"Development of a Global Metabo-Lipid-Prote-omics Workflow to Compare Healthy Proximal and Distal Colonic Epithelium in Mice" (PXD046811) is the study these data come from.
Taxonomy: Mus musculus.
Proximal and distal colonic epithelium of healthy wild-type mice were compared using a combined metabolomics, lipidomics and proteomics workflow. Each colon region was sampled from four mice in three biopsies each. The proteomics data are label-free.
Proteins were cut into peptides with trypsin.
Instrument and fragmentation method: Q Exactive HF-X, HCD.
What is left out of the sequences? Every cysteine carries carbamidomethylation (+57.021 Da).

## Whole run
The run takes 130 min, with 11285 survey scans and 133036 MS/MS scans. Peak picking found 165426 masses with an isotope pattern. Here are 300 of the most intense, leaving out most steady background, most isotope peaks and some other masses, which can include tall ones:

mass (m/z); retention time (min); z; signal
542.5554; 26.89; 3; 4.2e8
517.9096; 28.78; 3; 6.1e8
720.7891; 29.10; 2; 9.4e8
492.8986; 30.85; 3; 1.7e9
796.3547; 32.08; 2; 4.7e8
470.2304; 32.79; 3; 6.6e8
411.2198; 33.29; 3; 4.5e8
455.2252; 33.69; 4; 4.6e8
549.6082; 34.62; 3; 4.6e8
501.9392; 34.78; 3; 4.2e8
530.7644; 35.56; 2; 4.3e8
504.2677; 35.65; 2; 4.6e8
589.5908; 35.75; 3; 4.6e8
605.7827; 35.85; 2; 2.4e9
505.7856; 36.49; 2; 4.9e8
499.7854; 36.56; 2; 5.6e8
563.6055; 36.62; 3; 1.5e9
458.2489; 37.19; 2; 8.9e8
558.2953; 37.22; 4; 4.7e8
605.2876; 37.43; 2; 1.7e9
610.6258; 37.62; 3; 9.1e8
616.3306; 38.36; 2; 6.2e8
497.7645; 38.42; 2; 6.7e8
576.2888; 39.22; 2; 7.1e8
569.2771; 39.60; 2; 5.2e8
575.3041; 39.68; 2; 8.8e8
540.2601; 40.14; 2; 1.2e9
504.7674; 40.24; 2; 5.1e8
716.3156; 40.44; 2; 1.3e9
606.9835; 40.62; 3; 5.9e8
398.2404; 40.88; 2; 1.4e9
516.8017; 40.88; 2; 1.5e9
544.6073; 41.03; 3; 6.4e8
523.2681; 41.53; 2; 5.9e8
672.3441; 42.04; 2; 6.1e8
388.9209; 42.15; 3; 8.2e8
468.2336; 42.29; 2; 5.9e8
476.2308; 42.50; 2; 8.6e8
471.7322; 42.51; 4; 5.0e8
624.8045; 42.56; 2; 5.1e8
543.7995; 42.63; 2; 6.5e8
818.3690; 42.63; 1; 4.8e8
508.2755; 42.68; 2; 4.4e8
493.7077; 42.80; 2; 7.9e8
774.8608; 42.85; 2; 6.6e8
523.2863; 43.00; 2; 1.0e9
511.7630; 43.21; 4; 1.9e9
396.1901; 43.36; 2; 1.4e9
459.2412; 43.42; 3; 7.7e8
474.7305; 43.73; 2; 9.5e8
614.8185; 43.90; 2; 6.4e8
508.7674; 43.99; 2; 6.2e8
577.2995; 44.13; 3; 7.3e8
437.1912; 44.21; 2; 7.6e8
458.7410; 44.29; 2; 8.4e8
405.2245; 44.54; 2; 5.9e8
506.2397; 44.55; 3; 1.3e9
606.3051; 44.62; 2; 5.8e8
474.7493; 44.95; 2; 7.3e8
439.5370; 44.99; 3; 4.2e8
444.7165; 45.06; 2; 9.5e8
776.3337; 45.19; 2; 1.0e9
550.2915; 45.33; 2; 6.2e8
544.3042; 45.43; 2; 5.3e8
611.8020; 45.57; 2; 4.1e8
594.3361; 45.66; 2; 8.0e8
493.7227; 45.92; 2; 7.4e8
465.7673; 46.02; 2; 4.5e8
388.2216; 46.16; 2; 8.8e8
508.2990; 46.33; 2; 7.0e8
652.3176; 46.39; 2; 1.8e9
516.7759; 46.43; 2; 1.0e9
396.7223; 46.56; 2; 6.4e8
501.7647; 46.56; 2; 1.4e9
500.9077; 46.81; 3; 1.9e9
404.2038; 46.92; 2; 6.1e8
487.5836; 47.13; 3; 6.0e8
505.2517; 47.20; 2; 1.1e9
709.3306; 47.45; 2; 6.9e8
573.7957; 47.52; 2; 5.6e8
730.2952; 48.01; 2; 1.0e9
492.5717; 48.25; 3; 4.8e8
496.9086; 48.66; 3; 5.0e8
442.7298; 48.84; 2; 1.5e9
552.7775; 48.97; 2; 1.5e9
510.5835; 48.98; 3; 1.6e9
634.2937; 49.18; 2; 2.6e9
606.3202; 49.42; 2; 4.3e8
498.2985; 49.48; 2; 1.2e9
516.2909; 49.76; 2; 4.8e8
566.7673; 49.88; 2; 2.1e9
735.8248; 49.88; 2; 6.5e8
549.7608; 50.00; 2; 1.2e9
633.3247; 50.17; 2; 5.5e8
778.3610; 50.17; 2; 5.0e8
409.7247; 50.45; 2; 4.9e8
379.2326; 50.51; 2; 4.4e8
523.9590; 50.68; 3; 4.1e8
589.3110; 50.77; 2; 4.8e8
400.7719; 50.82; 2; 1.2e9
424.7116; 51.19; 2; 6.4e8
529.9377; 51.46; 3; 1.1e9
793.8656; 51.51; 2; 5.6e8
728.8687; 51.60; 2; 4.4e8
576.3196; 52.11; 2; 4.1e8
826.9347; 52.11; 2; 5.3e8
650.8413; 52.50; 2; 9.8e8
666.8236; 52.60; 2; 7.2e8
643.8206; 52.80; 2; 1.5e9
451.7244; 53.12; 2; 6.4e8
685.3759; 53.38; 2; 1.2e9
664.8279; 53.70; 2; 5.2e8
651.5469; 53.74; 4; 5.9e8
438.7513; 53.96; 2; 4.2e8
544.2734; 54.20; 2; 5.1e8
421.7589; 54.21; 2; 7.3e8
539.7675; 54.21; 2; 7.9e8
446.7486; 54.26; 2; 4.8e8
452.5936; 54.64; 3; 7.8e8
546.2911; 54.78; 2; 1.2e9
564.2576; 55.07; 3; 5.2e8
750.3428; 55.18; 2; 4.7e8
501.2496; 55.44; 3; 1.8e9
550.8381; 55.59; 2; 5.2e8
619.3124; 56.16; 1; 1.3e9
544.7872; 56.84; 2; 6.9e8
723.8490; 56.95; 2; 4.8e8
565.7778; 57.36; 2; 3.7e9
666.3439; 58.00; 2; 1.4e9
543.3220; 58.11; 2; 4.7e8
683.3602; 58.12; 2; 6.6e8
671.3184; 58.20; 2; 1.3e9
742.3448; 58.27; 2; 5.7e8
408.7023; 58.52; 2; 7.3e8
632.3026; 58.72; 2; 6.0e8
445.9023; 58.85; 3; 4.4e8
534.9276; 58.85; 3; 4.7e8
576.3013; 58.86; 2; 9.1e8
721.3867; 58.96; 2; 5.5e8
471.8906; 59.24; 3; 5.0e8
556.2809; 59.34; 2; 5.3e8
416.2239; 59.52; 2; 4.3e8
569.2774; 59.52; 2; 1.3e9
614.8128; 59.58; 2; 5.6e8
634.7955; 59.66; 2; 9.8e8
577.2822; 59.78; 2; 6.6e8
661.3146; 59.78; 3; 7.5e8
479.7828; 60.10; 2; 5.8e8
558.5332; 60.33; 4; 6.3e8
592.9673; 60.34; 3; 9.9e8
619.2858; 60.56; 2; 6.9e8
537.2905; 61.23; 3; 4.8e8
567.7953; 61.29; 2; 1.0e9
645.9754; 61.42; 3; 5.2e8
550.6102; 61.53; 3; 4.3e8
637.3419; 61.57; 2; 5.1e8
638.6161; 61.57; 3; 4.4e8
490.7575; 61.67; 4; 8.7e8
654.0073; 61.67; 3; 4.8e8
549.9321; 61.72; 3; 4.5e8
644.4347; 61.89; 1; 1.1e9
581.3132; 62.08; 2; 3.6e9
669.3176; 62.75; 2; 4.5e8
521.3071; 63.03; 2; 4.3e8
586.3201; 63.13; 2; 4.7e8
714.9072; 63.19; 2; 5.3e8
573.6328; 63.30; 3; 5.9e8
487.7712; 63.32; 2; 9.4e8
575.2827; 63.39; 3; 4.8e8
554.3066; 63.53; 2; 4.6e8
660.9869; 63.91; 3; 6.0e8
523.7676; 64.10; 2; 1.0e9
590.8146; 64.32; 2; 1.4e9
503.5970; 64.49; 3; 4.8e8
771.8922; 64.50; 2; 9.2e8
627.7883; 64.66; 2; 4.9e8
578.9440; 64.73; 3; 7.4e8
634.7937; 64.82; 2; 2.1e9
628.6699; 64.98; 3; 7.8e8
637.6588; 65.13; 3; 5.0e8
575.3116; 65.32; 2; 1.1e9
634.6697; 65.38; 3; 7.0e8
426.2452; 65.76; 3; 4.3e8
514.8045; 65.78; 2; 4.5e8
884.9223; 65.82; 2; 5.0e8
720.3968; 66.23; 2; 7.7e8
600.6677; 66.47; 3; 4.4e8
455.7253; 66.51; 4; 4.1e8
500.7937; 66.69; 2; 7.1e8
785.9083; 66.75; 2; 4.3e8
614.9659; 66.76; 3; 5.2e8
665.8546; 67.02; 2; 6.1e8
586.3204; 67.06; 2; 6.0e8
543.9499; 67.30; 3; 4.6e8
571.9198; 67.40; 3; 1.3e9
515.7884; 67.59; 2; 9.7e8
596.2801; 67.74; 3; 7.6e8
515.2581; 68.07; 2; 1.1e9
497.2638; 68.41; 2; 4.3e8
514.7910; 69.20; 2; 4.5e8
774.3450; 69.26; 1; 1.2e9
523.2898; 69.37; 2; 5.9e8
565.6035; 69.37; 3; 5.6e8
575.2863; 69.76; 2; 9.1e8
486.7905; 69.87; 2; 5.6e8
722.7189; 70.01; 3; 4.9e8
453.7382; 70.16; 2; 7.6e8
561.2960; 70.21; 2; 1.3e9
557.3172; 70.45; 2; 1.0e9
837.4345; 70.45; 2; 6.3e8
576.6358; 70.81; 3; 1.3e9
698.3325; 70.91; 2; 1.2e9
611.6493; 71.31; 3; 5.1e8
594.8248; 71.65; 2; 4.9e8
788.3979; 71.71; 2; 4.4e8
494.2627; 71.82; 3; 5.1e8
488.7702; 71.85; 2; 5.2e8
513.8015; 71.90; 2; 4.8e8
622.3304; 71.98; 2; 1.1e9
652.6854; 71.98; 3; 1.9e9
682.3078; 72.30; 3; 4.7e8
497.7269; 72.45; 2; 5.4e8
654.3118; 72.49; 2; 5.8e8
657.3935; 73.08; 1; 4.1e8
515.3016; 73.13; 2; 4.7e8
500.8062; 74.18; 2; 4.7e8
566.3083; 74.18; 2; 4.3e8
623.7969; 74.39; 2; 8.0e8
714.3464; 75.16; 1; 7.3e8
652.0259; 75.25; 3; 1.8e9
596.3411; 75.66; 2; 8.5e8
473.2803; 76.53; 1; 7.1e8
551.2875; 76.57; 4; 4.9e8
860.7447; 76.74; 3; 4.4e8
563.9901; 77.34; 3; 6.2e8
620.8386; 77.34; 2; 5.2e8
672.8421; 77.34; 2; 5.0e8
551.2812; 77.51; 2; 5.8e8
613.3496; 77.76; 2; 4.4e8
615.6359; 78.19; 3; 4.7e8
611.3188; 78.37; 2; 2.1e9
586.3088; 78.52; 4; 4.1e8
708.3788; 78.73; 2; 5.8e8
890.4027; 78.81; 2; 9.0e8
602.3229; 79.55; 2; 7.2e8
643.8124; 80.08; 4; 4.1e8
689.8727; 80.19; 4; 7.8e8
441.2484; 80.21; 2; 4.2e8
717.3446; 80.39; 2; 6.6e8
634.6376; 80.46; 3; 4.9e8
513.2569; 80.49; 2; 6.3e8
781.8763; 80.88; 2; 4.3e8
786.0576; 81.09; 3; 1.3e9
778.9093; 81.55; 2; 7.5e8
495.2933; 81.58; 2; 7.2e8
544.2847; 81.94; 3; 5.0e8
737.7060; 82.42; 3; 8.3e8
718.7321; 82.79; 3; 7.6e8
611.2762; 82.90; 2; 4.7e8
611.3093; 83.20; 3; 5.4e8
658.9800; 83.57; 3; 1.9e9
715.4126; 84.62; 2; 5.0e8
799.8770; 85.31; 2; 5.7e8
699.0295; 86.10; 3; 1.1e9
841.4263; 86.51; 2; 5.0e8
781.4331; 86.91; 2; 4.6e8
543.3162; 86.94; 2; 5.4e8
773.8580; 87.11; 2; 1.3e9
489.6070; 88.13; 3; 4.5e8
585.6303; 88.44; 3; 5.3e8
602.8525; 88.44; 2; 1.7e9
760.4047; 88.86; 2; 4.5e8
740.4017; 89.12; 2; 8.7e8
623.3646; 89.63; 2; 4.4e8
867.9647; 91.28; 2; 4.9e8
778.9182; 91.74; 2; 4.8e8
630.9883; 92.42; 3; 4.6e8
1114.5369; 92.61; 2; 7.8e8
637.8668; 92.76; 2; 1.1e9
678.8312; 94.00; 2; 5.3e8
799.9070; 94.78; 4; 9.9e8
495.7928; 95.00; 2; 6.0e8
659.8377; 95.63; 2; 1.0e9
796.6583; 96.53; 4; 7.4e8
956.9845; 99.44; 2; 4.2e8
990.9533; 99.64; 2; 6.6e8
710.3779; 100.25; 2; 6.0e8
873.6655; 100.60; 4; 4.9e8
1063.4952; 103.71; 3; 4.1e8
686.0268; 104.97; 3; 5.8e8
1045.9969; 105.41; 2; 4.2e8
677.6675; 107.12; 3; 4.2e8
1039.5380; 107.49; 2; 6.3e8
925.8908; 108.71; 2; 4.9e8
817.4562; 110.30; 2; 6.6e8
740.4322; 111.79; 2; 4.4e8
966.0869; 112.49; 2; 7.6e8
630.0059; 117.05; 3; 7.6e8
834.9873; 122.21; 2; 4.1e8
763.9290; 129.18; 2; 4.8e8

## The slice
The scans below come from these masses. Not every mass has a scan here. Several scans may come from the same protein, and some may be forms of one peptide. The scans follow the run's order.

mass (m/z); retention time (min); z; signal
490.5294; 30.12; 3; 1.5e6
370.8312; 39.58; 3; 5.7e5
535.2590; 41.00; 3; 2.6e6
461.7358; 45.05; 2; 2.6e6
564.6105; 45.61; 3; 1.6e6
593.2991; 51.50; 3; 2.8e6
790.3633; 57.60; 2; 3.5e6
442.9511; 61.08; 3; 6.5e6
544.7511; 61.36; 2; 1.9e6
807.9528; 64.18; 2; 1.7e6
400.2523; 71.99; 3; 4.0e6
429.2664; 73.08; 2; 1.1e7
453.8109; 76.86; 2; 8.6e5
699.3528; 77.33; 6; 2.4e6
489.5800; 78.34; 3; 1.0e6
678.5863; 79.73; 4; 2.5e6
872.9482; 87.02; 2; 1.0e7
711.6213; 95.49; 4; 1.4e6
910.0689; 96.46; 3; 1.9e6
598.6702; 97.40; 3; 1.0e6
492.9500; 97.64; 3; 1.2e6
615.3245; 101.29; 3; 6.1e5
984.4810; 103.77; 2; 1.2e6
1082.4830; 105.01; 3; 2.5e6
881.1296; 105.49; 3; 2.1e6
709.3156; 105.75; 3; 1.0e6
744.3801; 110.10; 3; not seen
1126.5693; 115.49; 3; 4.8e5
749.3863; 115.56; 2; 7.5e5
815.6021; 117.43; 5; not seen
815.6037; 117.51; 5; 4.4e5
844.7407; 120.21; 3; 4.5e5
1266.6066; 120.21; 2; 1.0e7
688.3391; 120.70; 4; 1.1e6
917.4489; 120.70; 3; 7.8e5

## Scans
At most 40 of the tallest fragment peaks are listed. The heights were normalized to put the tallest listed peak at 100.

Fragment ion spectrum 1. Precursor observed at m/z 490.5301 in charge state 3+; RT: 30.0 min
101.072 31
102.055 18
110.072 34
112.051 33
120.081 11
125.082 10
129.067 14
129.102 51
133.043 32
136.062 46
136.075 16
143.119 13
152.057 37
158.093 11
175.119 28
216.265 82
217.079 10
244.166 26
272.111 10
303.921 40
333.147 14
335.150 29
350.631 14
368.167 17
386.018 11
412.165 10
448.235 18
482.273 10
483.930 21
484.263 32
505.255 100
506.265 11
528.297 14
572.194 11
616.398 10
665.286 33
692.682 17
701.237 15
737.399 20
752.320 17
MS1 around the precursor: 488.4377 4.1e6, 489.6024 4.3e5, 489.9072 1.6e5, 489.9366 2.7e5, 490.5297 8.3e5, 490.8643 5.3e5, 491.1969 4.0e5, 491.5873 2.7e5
Fragment assignments: 175.119: y1; 335.150: y2; 448.235: y3; 505.255: y4; 665.286: y5; 333.147: y5++; 752.320: y6; 158.093: y1-NH3; 412.165: b3-NH3; 572.194: b4-NH3; 701.237: b5-NH3; 350.631: b5-H2O++; 101.072: a1; 102.055: E immonium; 110.072: H immonium; 133.043: C(cam) immonium; 136.075: Y immonium
Likeliest peptide: QYHCESCGICR
Probability: 99%

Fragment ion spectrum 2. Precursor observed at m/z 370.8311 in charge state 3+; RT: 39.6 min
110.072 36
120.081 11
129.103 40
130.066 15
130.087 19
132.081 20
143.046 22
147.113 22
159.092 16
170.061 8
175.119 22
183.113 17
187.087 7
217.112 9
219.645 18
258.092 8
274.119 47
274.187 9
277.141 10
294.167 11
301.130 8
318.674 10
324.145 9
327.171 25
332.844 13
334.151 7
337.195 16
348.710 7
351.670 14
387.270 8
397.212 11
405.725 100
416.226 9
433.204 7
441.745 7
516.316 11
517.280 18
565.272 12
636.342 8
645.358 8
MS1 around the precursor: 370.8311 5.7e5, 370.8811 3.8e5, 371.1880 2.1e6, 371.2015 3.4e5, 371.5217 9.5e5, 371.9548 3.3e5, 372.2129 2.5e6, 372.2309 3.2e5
Fragment assignments: 175.119: y1; 565.272: y4; 351.670: y5++; 433.204: y6++; 110.072: H immonium; 120.081: F immonium
Likeliest peptide: NMYHQFDR
Probability: 98%

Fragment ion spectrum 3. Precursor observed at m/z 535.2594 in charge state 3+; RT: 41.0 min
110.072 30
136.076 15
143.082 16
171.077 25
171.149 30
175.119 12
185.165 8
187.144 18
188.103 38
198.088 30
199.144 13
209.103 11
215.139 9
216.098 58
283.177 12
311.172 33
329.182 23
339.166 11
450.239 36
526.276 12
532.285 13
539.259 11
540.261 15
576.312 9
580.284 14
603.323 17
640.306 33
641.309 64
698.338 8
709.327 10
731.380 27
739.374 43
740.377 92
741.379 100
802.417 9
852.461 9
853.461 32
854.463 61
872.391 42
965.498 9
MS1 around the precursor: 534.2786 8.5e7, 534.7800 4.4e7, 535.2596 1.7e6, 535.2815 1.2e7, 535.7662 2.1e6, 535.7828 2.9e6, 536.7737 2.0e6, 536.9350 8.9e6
Fragment assignments: 175.119: y1; 576.312: y5; 739.374: y6; 698.338: y12++; 209.103: b2; 110.072: H immonium; 136.076: Y immonium
Likeliest peptide: HAYGLGEHYNSVTR
Probability: 90%
Probably mixed in: NTIVTSYNR (2+, m/z 534.28): 216.098: b2; 329.182: b3; 539.259: y4; 640.306: y5; 852.461: y7

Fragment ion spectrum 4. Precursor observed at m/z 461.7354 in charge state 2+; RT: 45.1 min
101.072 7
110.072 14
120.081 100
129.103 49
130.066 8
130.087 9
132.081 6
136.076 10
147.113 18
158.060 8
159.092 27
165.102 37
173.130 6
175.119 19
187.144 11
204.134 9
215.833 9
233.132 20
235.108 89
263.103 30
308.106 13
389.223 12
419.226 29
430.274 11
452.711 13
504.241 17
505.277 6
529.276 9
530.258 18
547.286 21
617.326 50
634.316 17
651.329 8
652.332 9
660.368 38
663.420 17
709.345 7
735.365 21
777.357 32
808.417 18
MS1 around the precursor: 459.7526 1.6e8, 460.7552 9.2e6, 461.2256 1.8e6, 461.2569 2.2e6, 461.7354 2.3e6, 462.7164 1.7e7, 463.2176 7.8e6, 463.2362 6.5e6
Fragment assignments: 147.113: y1; 204.134: y2; 419.226: y4; 547.286: y5; 660.368: y6; 263.103: b2; 504.241: b4; 129.103: y1-H2O; 130.087: y1-NH3; 529.276: y5-H2O; 530.258: y5-NH3; 235.108: a2; 101.072: Q immonium; 120.081: F immonium
Likeliest peptide: DFLQSQGK
Probability: 99%

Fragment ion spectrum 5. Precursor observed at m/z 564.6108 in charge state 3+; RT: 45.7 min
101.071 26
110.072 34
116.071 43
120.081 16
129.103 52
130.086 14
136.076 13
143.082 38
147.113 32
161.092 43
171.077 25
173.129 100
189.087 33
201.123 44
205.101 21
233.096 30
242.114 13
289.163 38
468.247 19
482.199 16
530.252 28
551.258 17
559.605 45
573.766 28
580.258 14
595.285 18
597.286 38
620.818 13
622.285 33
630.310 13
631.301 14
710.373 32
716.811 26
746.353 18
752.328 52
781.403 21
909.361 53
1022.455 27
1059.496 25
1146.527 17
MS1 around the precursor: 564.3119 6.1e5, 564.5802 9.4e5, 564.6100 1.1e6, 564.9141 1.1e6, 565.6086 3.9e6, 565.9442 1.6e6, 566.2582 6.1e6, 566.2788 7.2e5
Fragment assignments: 147.113: y1; 1059.496: y9; 530.252: y9++; 1146.527: y10; 573.766: y10++; 630.310: y11++; 746.353: y13++; 201.123: b2; 129.103: y1-H2O; 130.086: y1-NH3; 173.129: a2; 101.071: Q immonium
Likeliest peptide: TVTMISPEDEQKGEK
Probability: 90%

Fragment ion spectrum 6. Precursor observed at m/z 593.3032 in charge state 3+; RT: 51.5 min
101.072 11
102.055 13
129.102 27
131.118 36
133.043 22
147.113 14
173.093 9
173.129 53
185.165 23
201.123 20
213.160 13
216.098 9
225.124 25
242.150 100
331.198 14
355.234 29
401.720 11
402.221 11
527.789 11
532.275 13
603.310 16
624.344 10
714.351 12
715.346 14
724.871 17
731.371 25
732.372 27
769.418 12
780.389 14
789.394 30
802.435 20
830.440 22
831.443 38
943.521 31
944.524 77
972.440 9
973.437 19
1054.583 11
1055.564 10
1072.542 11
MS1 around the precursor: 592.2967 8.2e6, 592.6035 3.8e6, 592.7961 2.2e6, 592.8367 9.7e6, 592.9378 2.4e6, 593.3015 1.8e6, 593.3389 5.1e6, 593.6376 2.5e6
Fragment assignments: 147.113: y1; 724.871: y13++; 789.394: y14++; 201.123: b2; 129.102: y1-H2O; 780.389: y14-H2O++; 173.129: a2; 102.055: E immonium
Likeliest peptide: SLESDVKEDTSGNLRK
Probability: 60%

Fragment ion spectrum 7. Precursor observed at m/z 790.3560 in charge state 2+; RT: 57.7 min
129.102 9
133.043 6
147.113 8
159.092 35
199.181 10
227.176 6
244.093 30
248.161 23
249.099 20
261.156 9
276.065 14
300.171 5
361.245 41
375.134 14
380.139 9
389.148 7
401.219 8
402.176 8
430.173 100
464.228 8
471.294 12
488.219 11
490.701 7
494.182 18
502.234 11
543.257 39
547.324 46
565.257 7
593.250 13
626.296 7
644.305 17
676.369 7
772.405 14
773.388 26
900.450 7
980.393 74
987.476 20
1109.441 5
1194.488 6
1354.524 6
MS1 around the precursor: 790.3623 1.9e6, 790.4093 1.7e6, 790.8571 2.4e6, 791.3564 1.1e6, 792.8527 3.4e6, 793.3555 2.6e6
Fragment assignments: 147.113: y1; 261.156: y2; 471.294: y4; 900.450: y8; 987.476: y9; 249.099: b2; 380.139: b3; 494.182: b4; 593.250: b5; 1109.441: b10; 129.102: y1-H2O; 565.257: a5
Likeliest peptide: [Gln->pyro-Glu]-QHMNVSGEENPLNK
Probability: 90%

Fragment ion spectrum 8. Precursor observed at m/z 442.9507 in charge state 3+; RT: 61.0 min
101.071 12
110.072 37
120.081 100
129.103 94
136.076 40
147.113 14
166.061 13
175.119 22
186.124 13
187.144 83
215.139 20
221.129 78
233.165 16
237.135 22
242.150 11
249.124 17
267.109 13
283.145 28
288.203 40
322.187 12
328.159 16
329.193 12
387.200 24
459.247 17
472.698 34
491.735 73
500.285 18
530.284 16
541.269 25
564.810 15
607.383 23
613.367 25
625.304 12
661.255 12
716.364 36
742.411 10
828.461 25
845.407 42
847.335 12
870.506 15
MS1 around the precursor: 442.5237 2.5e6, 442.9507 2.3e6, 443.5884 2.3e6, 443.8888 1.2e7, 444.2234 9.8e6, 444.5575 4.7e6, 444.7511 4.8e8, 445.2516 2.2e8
Fragment assignments: 147.113: y1; 607.383: y11++; 129.103: y1-H2O
Likeliest peptide: IGKIEGLEVLKK
Probability: 60%
Probably mixed in: TFVHEWAHFR (3+, m/z 443.89): 175.119: y1; 249.124: b2; 322.187: y2; 459.247: y3; 530.284: y4; 716.364: y5; 845.407: y6

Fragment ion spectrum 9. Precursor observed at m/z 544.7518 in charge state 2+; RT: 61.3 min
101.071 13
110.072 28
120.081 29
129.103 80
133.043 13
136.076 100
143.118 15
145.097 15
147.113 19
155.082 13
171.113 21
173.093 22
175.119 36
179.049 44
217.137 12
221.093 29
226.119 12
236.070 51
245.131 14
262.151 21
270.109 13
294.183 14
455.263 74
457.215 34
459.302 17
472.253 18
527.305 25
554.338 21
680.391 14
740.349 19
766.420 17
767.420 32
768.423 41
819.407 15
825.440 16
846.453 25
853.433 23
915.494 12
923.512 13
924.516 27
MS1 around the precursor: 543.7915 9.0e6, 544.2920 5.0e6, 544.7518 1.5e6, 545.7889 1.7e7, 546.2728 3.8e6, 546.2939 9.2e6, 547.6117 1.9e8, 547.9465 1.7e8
Fragment assignments: 179.049: y1; 236.070: y2; 457.215: b4; 740.349: b6; 853.433: b7; 825.440: a7; 133.043: C(cam) immonium
Likeliest peptide: NRADPWLGC
Probability: 99%

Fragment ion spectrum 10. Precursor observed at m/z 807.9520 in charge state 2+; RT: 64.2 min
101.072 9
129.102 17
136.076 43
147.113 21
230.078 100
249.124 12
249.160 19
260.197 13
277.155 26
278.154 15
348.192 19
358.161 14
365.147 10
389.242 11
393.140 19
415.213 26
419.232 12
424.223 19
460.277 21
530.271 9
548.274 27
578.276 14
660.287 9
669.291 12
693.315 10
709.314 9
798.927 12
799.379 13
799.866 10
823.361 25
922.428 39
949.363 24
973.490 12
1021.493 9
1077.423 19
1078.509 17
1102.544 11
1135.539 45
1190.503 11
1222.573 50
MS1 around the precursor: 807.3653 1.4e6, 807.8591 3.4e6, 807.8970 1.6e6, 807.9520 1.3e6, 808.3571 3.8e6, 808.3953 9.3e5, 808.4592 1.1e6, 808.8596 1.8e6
Fragment assignments: 147.113: y1; 129.102: y1-H2O
Likeliest peptide: ESATEEKLTPVVLAK
Probability: 60%
Other possibilities: TVHSGSLMLVTVELK via the M+1 peak - 5%

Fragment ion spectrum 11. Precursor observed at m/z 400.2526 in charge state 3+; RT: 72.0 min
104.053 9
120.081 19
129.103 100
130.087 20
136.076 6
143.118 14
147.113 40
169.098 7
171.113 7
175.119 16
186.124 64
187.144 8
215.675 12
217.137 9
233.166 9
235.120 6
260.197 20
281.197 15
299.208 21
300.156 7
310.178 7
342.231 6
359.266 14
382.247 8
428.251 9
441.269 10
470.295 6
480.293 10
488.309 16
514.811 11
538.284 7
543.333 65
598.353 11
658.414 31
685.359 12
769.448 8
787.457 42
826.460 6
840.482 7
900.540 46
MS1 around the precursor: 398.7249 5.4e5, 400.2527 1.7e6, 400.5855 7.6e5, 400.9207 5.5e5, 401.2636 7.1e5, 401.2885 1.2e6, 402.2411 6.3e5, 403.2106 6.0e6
Fragment assignments: 147.113: y1; 260.197: y2; 359.266: y3; 488.309: y4; 658.414: y6; 787.457: y7; 900.540: y8; 543.333: y10++; 171.113: b2; 299.208: b3; 598.353: b6; 840.482: b8; 129.103: y1-H2O; 130.087: y1-NH3; 470.295: y4-H2O; 769.448: y7-H2O; 281.197: b3-H2O; 143.118: a2; 186.124: int GK; 300.156: int IEG; 428.251: int GKIE
Likeliest peptide: IGKIEGLEVLK
Probability: 99%

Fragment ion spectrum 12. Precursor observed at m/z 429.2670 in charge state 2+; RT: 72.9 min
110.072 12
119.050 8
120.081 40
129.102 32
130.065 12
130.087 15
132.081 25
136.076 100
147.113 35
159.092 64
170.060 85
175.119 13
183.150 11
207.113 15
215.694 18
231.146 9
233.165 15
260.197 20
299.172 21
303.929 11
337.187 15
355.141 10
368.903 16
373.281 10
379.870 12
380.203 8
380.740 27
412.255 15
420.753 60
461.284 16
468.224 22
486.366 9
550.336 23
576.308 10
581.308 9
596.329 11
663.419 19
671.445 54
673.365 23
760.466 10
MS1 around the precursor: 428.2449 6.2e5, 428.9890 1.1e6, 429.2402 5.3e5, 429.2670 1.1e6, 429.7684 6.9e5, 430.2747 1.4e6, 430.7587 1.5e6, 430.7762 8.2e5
Fragment assignments: 147.113: y1; 260.197: y2; 373.281: y3; 486.366: y4; 671.445: y6; 129.102: y1-H2O; 130.087: y1-NH3; 355.141: b3-NH3; 468.224: b4-NH3; 581.308: b5-NH3; 420.753: p-NH3++; 299.172: int GQI; 412.255: int GQII; 159.092: W immonium
Likeliest peptide: WGQIILK
Probability: 99%

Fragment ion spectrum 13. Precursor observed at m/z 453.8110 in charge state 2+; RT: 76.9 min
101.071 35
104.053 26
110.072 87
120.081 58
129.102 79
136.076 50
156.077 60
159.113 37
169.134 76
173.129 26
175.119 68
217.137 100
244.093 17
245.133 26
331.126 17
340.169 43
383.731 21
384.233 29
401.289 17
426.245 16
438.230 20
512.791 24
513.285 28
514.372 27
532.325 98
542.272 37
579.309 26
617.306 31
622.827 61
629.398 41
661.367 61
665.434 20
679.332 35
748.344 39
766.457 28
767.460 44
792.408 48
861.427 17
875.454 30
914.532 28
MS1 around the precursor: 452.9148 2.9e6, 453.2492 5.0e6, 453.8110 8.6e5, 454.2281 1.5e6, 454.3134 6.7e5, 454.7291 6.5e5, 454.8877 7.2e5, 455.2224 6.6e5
Fragment assignments: 156.077: y1; 665.434: y6; 110.072: H immonium
Likeliest peptide: KLLVALLH
Probability: 90%

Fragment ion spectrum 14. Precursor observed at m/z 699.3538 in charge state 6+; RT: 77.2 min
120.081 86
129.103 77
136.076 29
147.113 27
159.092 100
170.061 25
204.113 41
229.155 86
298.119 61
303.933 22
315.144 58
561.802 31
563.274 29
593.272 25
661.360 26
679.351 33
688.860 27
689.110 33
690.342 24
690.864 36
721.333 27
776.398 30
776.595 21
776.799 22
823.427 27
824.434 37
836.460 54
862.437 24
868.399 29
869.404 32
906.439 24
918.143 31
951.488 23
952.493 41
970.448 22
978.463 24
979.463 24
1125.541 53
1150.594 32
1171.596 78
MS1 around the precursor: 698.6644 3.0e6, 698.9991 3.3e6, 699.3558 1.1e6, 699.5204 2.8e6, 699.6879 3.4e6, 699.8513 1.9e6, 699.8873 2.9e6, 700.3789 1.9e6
Fragment assignments: 147.113: y1; 1150.594: y10; 862.437: y15++; 918.143: y23+++; 315.144: b2; 979.463: b17++; 129.103: y1-H2O; 298.119: b2-NH3; 120.081: F immonium; 136.076: Y immonium; 159.092: W immonium
Likeliest peptide: WQPTATEPVKDADPHFHHFLLSQTEKPAVCYQAITK
Probability: 60%
Probably mixed in: NLNHSLPSDFTFQNMNSK (3+, m/z 698.66): 593.272: y5; 679.351: b6; 721.333: y6; 868.399: y7; 978.463: b9; 1125.541: b10

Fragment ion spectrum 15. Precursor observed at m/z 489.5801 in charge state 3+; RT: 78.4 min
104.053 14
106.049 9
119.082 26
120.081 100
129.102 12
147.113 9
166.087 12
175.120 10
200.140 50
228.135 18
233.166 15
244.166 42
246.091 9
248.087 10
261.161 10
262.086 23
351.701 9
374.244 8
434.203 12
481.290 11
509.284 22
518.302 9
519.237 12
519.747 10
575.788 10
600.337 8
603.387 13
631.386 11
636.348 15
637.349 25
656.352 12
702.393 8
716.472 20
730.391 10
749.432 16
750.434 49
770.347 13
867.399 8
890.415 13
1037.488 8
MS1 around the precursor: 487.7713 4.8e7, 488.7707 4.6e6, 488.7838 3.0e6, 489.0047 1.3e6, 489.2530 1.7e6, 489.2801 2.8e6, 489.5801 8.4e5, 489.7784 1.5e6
Fragment assignments: 175.120: y1; 770.347: y6; 867.399: y7; 434.203: y7++; 600.337: b6; 120.081: F immonium
Likeliest peptide: KGVDSIPGFEFDR
Probability: 90%
Probably mixed in: RPPSAFFLFCSENRPK (4+, m/z 489.00): 147.113: y1; 244.166: y2; 509.284: b5; 656.352: b6; 890.415: y7; 1037.488: y8

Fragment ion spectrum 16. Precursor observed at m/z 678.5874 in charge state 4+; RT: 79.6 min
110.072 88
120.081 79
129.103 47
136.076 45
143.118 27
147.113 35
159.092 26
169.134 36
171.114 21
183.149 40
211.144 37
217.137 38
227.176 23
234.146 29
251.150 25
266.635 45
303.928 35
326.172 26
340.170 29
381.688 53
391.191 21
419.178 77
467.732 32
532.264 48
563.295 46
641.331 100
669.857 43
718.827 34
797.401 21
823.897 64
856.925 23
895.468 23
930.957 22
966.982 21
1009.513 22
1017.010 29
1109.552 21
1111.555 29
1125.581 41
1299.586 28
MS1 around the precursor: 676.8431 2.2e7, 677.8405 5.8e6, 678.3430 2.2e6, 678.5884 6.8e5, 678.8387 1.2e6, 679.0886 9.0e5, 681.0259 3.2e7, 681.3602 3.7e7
Fragment assignments: 147.113: y1; 1299.586: y11; 718.827: y12++; 823.897: y14++; 930.957: y16++; 1017.010: y18++; 419.178: b4; 532.264: b5; 266.635: b5++; 340.170: b6++; 129.103: y1-H2O; 381.688: b7-H2O++; 467.732: b9-H2O++; 183.149: int IP-CO; 211.144: int IP; 251.150: int HL; 110.072: H immonium; 120.081: F immonium; 136.076: Y immonium; 159.092: W immonium
Likeliest peptide: HSGHLFTATIPLHGTSDSWYQEVK
Probability: 90%

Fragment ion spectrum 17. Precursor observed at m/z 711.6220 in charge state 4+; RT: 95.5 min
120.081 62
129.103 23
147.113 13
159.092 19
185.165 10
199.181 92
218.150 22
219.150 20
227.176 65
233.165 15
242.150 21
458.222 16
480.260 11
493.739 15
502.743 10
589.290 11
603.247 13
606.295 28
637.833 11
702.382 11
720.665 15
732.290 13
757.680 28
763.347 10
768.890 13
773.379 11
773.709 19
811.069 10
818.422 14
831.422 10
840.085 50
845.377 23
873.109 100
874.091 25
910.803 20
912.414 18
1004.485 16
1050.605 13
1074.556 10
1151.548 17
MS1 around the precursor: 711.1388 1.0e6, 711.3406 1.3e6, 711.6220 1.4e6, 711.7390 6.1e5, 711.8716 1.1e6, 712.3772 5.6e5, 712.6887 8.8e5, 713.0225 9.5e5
Fragment assignments: 147.113: y1; 218.150: y2; 589.290: y6; 702.382: y7; 831.422: y8; 480.260: y9++; 1074.556: y10; 637.833: y12++; 773.379: y21+++; 811.069: y22+++; 840.085: y23+++; 873.109: y24+++; 910.803: y25+++; 227.176: b2; 129.103: y1-H2O; 199.181: a2; 242.150: int LQ; 773.709: y21+++ isotope
Likeliest peptide: ILVSLLQASRDEEDTVDKELAGQDAK
Probability: 99%

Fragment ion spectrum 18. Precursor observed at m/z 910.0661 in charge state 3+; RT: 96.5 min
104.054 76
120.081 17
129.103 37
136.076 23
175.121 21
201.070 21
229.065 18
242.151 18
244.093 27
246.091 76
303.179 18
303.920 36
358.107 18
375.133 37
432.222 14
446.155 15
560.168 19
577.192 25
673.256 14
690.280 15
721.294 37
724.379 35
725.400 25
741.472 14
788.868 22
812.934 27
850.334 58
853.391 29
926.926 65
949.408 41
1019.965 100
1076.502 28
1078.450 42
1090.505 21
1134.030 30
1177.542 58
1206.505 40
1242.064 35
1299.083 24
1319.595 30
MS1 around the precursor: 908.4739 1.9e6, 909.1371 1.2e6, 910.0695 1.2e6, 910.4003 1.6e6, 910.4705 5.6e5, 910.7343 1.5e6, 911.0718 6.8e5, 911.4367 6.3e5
Fragment assignments: 175.121: y1; 303.179: y2; 432.222: y3; 721.294: y5; 850.334: y6; 949.408: y7; 1078.450: y8; 1206.505: y9; 1319.595: y10; 788.868: y12++; 853.391: y13++; 926.926: y14++; 1019.965: y15++; 1076.502: y16++; 1134.030: y17++; 1177.542: y18++; 1242.064: y19++; 1299.083: y20++; 246.091: b2; 375.133: b3; 577.192: b5; 690.280: b6; 229.065: b2-NH3; 358.107: b3-NH3; 560.168: b5-NH3; 673.256: b6-NH3; 242.151: int LQ; 244.093: int NE; 446.155: int NESD; 104.054: M immonium; 120.081: F immonium
Likeliest peptide: MNESDIWFEEKLQEVECEEQR
Probability: 99%

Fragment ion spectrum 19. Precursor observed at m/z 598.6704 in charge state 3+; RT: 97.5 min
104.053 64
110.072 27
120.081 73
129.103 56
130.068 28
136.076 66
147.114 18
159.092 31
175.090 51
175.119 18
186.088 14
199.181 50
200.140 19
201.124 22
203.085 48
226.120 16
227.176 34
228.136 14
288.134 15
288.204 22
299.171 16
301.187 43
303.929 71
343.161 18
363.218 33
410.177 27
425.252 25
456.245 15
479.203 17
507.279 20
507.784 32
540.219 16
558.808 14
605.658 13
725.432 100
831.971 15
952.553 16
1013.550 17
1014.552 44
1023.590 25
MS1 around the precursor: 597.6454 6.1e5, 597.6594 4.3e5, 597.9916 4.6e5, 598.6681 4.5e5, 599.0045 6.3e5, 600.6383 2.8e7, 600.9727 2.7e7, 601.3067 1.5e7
Fragment assignments: 147.114: y1; 301.187: y3; 725.432: y7; 363.218: y7++; 952.553: y9; 1023.590: y10; 831.971: y16++; 203.085: b2; 129.103: y1-H2O; 175.090: a2; 299.171: int LAN; 343.161: int LDN; 425.252: int PQAK; 456.245: int LDNL; 104.053: M immonium
Likeliest peptide: MALDNLLANLPQAKPGK
Probability: 90%

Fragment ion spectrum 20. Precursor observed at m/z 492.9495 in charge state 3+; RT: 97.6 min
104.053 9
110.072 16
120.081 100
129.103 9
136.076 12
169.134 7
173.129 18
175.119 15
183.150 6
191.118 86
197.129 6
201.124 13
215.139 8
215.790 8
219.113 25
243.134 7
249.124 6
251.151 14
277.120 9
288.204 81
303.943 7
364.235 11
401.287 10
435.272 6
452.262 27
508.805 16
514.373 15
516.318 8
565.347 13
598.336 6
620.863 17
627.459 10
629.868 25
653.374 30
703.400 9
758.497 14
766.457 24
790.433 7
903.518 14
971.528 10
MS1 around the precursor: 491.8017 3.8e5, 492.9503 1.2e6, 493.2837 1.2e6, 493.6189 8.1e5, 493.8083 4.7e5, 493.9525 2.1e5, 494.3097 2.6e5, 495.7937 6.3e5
Fragment assignments: 175.119: y1; 288.204: y2; 516.318: y4; 653.374: y5; 766.457: y6; 903.518: y7; 452.262: y7++; 508.805: y8++; 565.347: y9++; 629.868: y10++; 703.400: y11++; 219.113: b2; 620.863: y10-H2O++; 191.118: a2; 215.139: int EI-CO; 243.134: int EI; 249.124: int FE-CO; 251.151: int LH; 277.120: int FE; 364.235: int ILH; 110.072: H immonium; 120.081: F immonium
Likeliest peptide: AFEILHLHLDLR
Probability: 99%

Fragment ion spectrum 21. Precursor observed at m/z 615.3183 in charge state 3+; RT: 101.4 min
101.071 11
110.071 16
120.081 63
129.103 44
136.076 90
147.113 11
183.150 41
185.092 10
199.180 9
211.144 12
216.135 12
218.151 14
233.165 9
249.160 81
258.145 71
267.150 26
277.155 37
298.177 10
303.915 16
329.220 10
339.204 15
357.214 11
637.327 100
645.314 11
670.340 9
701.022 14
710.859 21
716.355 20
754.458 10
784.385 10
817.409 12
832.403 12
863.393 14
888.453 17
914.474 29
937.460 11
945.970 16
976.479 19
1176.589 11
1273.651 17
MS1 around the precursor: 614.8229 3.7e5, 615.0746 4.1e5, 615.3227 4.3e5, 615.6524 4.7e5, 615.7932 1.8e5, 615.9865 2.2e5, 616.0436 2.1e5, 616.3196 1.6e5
Fragment assignments: 147.113: y1; 863.393: y7; 976.479: y8; 1176.589: y10; 1273.651: y11; 637.327: y11++; 710.859: y12++; 277.155: b2; 129.103: y1-H2O; 249.160: a2; 185.092: int PS; 258.145: int EK; 298.177: int PSI; 120.081: F immonium; 136.076: Y immonium
Likeliest peptide: YLFFPSILCEKDSPK
Probability: 99%

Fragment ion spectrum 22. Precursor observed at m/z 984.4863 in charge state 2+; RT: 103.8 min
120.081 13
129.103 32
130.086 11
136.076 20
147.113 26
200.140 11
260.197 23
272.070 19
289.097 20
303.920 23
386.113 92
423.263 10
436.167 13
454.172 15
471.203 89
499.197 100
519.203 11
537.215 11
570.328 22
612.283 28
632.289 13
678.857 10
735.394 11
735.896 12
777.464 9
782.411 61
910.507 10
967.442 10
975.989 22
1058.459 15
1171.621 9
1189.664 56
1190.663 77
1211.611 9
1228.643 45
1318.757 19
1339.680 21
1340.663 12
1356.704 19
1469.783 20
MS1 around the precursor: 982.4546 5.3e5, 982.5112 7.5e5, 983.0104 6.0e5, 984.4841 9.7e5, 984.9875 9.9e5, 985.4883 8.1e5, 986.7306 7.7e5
Fragment assignments: 147.113: y1; 260.197: y2; 423.263: y3; 570.328: y4; 782.411: y6; 910.507: y7; 1171.621: y9; 1228.643: y10; 1356.704: y11; 678.857: y11++; 1469.783: y12; 735.394: y12++; 289.097: b2; 386.113: b3; 499.197: b4; 612.283: b5; 129.103: y1-H2O; 130.086: y1-NH3; 1211.611: y10-NH3; 1339.680: y11-NH3; 272.070: b2-NH3; 471.203: a4; 975.989: p-NH3++; 120.081: F immonium; 136.076: Y immonium; 735.896: y12++ isotope
Likeliest peptide: CQN[Ammonia-loss]ILQGNFKPDFYLK
Probability: 70%

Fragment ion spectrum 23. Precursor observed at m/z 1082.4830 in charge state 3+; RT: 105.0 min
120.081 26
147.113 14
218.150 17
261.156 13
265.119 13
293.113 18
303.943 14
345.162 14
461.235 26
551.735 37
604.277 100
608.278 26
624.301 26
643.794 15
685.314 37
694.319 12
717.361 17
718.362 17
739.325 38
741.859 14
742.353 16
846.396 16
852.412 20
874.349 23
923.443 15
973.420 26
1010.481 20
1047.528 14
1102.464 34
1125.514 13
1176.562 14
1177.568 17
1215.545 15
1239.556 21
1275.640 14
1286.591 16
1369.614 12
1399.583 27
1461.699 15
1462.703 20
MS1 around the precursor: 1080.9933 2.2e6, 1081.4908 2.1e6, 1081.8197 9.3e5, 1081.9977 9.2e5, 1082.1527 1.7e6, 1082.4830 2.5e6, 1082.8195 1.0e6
Fragment assignments: -
Likeliest peptide: unidentified

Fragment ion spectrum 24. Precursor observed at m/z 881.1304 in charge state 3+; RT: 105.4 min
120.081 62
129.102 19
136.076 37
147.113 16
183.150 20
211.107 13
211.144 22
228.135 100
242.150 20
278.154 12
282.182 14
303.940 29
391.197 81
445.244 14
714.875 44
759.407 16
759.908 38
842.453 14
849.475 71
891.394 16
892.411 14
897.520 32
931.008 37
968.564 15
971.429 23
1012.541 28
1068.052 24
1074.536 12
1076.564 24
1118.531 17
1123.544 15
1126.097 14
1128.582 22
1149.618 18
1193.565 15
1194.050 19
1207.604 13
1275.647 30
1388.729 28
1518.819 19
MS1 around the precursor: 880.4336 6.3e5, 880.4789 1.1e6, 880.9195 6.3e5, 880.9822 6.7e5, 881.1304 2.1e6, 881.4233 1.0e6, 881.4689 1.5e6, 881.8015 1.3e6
Fragment assignments: 147.113: y1; 897.520: y8; 968.564: y9; 1128.582: y10; 1275.647: y11; 1388.729: y12; 849.475: y15++; 931.008: y16++; 1012.541: y17++; 1076.564: y18++; 1126.097: y19++; 228.135: b2; 391.197: b3; 129.102: y1-H2O; 1068.052: y18-NH3++; 211.107: b2-NH3; 183.150: int PI-CO; 211.144: int PI; 282.182: int PAL; 120.081: F immonium; 136.076: Y immonium
Likeliest peptide: LNYVQYYPIVIFCAPESRPALK
Probability: 99%

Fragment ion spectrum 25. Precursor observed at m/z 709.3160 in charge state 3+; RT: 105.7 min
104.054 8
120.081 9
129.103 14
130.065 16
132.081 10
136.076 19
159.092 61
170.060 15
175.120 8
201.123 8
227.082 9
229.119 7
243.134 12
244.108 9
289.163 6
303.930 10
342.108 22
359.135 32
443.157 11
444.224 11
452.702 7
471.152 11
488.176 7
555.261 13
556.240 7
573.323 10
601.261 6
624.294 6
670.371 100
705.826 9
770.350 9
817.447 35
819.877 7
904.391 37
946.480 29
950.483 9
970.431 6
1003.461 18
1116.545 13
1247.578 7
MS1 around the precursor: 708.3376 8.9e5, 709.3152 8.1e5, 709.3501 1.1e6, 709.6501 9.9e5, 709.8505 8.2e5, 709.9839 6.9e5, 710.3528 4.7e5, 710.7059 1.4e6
Fragment assignments: 175.120: y1; 289.163: y2; 555.261: y4; 904.391: y7; 452.702: y7++; 1003.461: y8; 1116.545: y9; 1247.578: y10; 624.294: y10++; 705.826: y11++; 770.350: y12++; 819.877: y13++; 970.431: y16++; 244.108: b2; 359.135: b3; 488.176: b4; 201.123: int EV-CO; 229.119: int EV; 104.054: M immonium; 120.081: F immonium; 136.076: Y immonium; 159.092: W immonium
Likeliest peptide: WGDEVEYMLVSFDHENR
Probability: 99%

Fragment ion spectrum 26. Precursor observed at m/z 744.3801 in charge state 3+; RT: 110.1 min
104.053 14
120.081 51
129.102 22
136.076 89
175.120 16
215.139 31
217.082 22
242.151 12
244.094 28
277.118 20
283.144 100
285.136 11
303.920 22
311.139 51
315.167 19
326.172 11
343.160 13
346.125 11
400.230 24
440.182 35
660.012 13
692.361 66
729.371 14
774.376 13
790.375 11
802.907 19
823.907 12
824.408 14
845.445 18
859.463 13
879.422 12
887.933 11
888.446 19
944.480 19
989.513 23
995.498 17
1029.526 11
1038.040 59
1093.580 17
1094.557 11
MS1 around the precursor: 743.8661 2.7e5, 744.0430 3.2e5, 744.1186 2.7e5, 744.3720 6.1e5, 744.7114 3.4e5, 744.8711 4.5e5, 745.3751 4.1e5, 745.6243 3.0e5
Fragment assignments: -
Likeliest peptide: no peptide assigned

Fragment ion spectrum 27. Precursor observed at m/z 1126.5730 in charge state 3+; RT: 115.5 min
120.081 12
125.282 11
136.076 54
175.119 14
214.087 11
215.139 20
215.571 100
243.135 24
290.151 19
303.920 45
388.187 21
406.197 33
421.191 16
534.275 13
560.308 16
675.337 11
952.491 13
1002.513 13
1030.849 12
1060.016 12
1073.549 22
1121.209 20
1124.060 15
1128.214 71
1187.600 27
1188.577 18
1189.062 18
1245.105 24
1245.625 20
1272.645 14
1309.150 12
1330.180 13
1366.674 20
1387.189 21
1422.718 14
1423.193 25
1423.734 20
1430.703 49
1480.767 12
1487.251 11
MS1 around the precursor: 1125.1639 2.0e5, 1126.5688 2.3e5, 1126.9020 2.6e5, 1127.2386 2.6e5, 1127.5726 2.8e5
Fragment assignments: 175.119: y1; 560.308: y5; 675.337: y6; 952.491: y17++; 1073.549: y19++; 1187.600: y21++; 1272.645: y23++; 243.135: b2; 406.197: b3; 1002.513: y9-H2O; 388.187: b3-H2O; 215.139: a2; 136.076: Y immonium
Likeliest peptide: ELYLSNNGIEVIEGLENNN[Deamidated]KLTMLDIASNR
Probability: 30%
Other possibilities: ELYLSNNGIEVIEGLENN[Deamidated]NKLTMLDIASNR - 25%; ELYLSNNGIEVIEGLEN[Deamidated]NNKLTMLDIASNR - 25%

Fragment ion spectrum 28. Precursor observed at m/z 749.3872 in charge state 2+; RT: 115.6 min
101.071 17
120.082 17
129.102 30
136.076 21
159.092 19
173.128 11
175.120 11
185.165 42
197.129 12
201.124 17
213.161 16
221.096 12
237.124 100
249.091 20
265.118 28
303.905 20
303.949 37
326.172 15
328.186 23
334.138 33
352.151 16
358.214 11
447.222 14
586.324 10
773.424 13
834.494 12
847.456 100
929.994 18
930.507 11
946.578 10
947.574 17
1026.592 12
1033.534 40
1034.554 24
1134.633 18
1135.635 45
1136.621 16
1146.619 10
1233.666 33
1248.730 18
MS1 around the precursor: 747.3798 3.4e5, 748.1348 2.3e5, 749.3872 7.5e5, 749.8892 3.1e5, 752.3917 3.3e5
Fragment assignments: 847.456: y7; 1033.534: y8; 1146.619: y9; 265.118: b2; 352.151: b3; 129.102: y1-H2O; 334.138: b3-H2O; 447.222: b4-H2O; 237.124: a2; 173.128: int SL-CO; 201.124: int SL; 358.214: int PFL; 586.324: int PFLLD; 120.082: F immonium; 136.076: Y immonium; 159.092: W immonium
Likeliest peptide: TYSLWPFLLDDK
Probability: 90%

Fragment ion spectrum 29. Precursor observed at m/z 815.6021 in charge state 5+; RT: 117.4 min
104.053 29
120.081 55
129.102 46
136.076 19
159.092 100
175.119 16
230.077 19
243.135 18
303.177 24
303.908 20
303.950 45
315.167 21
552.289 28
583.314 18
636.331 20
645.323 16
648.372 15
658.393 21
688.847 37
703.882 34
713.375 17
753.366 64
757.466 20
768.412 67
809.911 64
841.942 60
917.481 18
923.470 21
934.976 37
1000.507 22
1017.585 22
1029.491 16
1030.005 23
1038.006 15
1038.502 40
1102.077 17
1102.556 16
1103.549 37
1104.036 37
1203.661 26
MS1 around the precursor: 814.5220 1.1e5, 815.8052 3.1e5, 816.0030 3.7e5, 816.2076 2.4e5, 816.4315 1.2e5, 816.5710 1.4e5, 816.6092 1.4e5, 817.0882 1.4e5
Fragment assignments: 175.119: y1; 303.177: y3; 1103.549: y10; 552.289: y10++; 645.323: y11++; 688.847: y12++; 753.366: y13++; 809.911: y14++; 923.470: y16++; 1038.006: y18++; 243.135: b4++; 583.314: b10++; 703.882: b12++; 768.412: b13++; 841.942: b14++; 934.976: b15++; 1000.507: b16++; 636.331: y11-H2O++; 1029.491: y18-NH3++; 230.077: int ND; 315.167: int NIS; 104.053: M immonium; 120.081: F immonium; 159.092: W immonium
Likeliest peptide: KIENISHLTELQEFWMNDNLLESWSDLDELKGAR
Probability: 90%

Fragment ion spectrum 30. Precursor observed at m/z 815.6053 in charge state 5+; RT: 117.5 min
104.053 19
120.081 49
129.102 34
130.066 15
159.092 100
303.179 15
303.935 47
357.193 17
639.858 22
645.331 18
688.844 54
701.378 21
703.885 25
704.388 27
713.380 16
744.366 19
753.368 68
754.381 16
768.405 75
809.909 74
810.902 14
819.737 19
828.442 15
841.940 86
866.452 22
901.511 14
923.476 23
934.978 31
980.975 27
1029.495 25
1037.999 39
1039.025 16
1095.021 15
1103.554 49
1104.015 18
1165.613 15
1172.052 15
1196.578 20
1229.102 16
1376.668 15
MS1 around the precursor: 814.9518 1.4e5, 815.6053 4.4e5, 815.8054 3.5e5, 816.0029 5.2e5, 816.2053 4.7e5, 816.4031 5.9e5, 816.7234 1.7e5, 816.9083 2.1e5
Same precursor as scan 29 and at about the same time. The peaks in common include that scan's y3, y10, y11++, y12++, y13++, y14++, y16++ and y18++.
Fragment assignments: 303.179: y3; 901.511: y8; 1103.554: y10; 645.331: y11++; 1376.668: y12; 688.844: y12++; 753.368: y13++; 809.909: y14++; 866.452: y15++; 923.476: y16++; 980.975: y17++; 1037.999: y18++; 1196.578: y20++; 1165.613: b10; 639.858: b11++; 703.885: b12++; 768.405: b13++; 841.940: b14++; 934.978: b15++; 1172.052: b19++; 744.366: y13-H2O++; 1029.495: y18-NH3++; 1095.021: y19-NH3++; 104.053: M immonium; 120.081: F immonium; 159.092: W immonium; 704.388: b12++ isotope
Likeliest peptide: KIENISHLTELQEFWMNDNLLESWSDLDELKGAR
Probability: 99%

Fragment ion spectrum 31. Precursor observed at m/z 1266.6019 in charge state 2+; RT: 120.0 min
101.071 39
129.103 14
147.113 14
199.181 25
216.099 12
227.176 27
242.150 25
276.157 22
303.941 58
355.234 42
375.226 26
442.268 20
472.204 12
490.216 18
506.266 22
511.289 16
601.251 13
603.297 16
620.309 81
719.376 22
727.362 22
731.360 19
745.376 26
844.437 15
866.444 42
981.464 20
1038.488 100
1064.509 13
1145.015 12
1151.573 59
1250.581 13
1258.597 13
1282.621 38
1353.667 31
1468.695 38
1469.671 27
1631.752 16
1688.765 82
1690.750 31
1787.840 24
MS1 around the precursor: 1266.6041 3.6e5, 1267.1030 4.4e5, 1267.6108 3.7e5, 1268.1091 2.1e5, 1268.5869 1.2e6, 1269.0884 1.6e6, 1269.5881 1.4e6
Fragment assignments: 147.113: y1; 276.157: y2; 375.226: y3; 506.266: y4; 620.309: y5; 719.376: y6; 866.444: y7; 981.464: y8; 1038.488: y9; 1151.573: y10; 1282.621: y11; 1353.667: y12; 1468.695: y13; 1631.752: y14; 1688.765: y15; 1787.840: y16; 227.176: b2; 355.234: b3; 442.268: b4; 745.376: b7; 844.437: b8; 1250.581: b12; 129.103: y1-H2O; 1145.015: y21-NH3++; 511.289: b5-H2O; 727.362: b7-H2O; 199.181: a2; 216.099: int QS; 242.150: int LQ; 101.071: Q immonium
Likeliest peptide: ILQSSSEVGYDAMLGDFVNMVEK
Probability: 99%

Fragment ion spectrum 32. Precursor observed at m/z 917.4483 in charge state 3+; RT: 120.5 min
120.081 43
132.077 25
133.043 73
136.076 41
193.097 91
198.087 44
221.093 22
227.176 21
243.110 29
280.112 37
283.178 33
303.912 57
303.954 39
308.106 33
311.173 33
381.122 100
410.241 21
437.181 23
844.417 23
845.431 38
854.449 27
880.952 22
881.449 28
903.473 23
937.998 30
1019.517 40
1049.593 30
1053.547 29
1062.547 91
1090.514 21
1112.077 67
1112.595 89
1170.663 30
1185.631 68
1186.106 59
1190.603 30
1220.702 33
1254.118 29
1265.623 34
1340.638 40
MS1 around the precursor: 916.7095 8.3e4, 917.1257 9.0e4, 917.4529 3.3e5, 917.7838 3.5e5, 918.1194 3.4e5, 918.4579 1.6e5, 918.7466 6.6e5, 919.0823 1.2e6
Fragment assignments: 1340.638: y11; 845.431: y14++; 880.952: y15++; 1062.547: y18++; 1112.077: y19++; 1265.623: y21++; 221.093: b2; 381.122: b3; 1053.547: y18-H2O++; 193.097: a2; 280.112: int CF-CO; 308.106: int CF; 120.081: F immonium; 133.043: C(cam) immonium; 136.076: Y immonium; 881.449: y15++ isotope
Likeliest peptide: GYCFVSYLAHLVGDQDQFDKFLK
Probability: 90%

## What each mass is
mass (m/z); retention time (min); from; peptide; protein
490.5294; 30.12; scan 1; QYHCESCGICR; Rchy1
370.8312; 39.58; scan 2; NMYHQFDR; Mtmr6
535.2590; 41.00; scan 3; HAYGLGEHYNSVTR; Otud6b
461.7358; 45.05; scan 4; DFLQSQGK; Rnpep
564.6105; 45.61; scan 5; TVTMISPEDEQKGEK; Kiaa0513
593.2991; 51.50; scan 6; SLESDVKEDTSGNLRK (uncertain); Anxa13, if the peptide is right
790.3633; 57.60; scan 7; [Gln->pyro-Glu]-QHMNVSGEENPLNK; Rnpep
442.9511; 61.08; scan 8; IGKIEGLEVLKK (uncertain); Ppp1r7, if the peptide is right
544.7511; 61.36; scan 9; NRADPWLGC; Mrps21
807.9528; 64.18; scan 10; ESATEEKLTPVVLAK (uncertain); Dctn2, if the peptide is right
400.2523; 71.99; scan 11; IGKIEGLEVLK; Ppp1r7
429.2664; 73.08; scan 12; WGQIILK; Rnpep
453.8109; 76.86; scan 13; KLLVALLH; Anxa13
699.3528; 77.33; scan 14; WQPTATEPVKDADPHFHHFLLSQTEKPAVCYQAITK (uncertain); Glyr1, if the peptide is right
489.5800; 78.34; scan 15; KGVDSIPGFEFDR; Rnpep
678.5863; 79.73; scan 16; HSGHLFTATIPLHGTSDSWYQEVK; Tjp3
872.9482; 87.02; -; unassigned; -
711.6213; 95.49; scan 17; ILVSLLQASRDEEDTVDKELAGQDAK; Anxa13
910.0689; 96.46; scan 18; MNESDIWFEEKLQEVECEEQR; Snx1
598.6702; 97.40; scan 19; MALDNLLANLPQAKPGK; Gapvd1
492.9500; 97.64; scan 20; AFEILHLHLDLR; Rnpep
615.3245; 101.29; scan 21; YLFFPSILCEKDSPK; Pla2g10
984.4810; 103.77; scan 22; CQN[Ammonia-loss]ILQGNFKPDFYLK (uncertain); Glyr1, if the peptide is right
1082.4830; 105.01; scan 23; unassigned; -
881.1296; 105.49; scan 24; LNYVQYYPIVIFCAPESRPALK; Tjp3
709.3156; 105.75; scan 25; WGDEVEYMLVSFDHENR; Gclc
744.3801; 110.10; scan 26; unassigned; -
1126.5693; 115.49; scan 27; ELYLSNNGIEVIEGLENNN[Deamidated]KLTMLDIASNR (site uncertain); Ppp1r7
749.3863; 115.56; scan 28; TYSLWPFLLDDK; Mtmr6
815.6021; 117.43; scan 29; KIENISHLTELQEFWMNDNLLESWSDLDELKGAR; Ppp1r7
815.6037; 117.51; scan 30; KIENISHLTELQEFWMNDNLLESWSDLDELKGAR; Ppp1r7
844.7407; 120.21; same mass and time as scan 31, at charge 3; ILQSSSEVGYDAMLGDFVNMVEK; Hspd1
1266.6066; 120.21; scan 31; ILQSSSEVGYDAMLGDFVNMVEK; Hspd1
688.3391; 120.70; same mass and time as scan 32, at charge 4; GYCFVSYLAHLVGDQDQFDKFLK; Rnpep
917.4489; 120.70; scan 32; GYCFVSYLAHLVGDQDQFDKFLK; Rnpep

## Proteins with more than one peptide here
- Scans 2 and 28: 2 peptides of Phosphatidylinositol-3,5-bisphosphate 3-phosphatase MTMR6 (Mtmr6, Q8VE11). These scans cover residues 454-465 and 497-504 of its 617 residues.
- Scans 4, 7, 12, 15, 20 and 32: 6 peptides of Aminopeptidase B (Rnpep, Q8VCT3). These scans cover residues 33-44, 381-394, 417-439, 469-481, 575-581 and 593-600 of its 650 residues.
- Scans 11, 27, 29 and 30: 3 peptides of Protein phosphatase 1 regulatory subunit 7 (Ppp1r7, Q3UM45). These scans cover residues 89-99, 257-286 and 289-322 of its 361 residues. Scan 8 may belong here too.
- Scans 13 and 17: 2 peptides of Annexin A13 (Anxa13, Q99JG3). These scans cover residues 152-177 and 310-317 of its 317 residues. Scan 6 may belong here too.
- Scans 16 and 24: 2 peptides of Tight junction protein ZO-3 (Tjp3, Q9QXY1). These scans cover residues 679-700 and 727-750 of its 905 residues.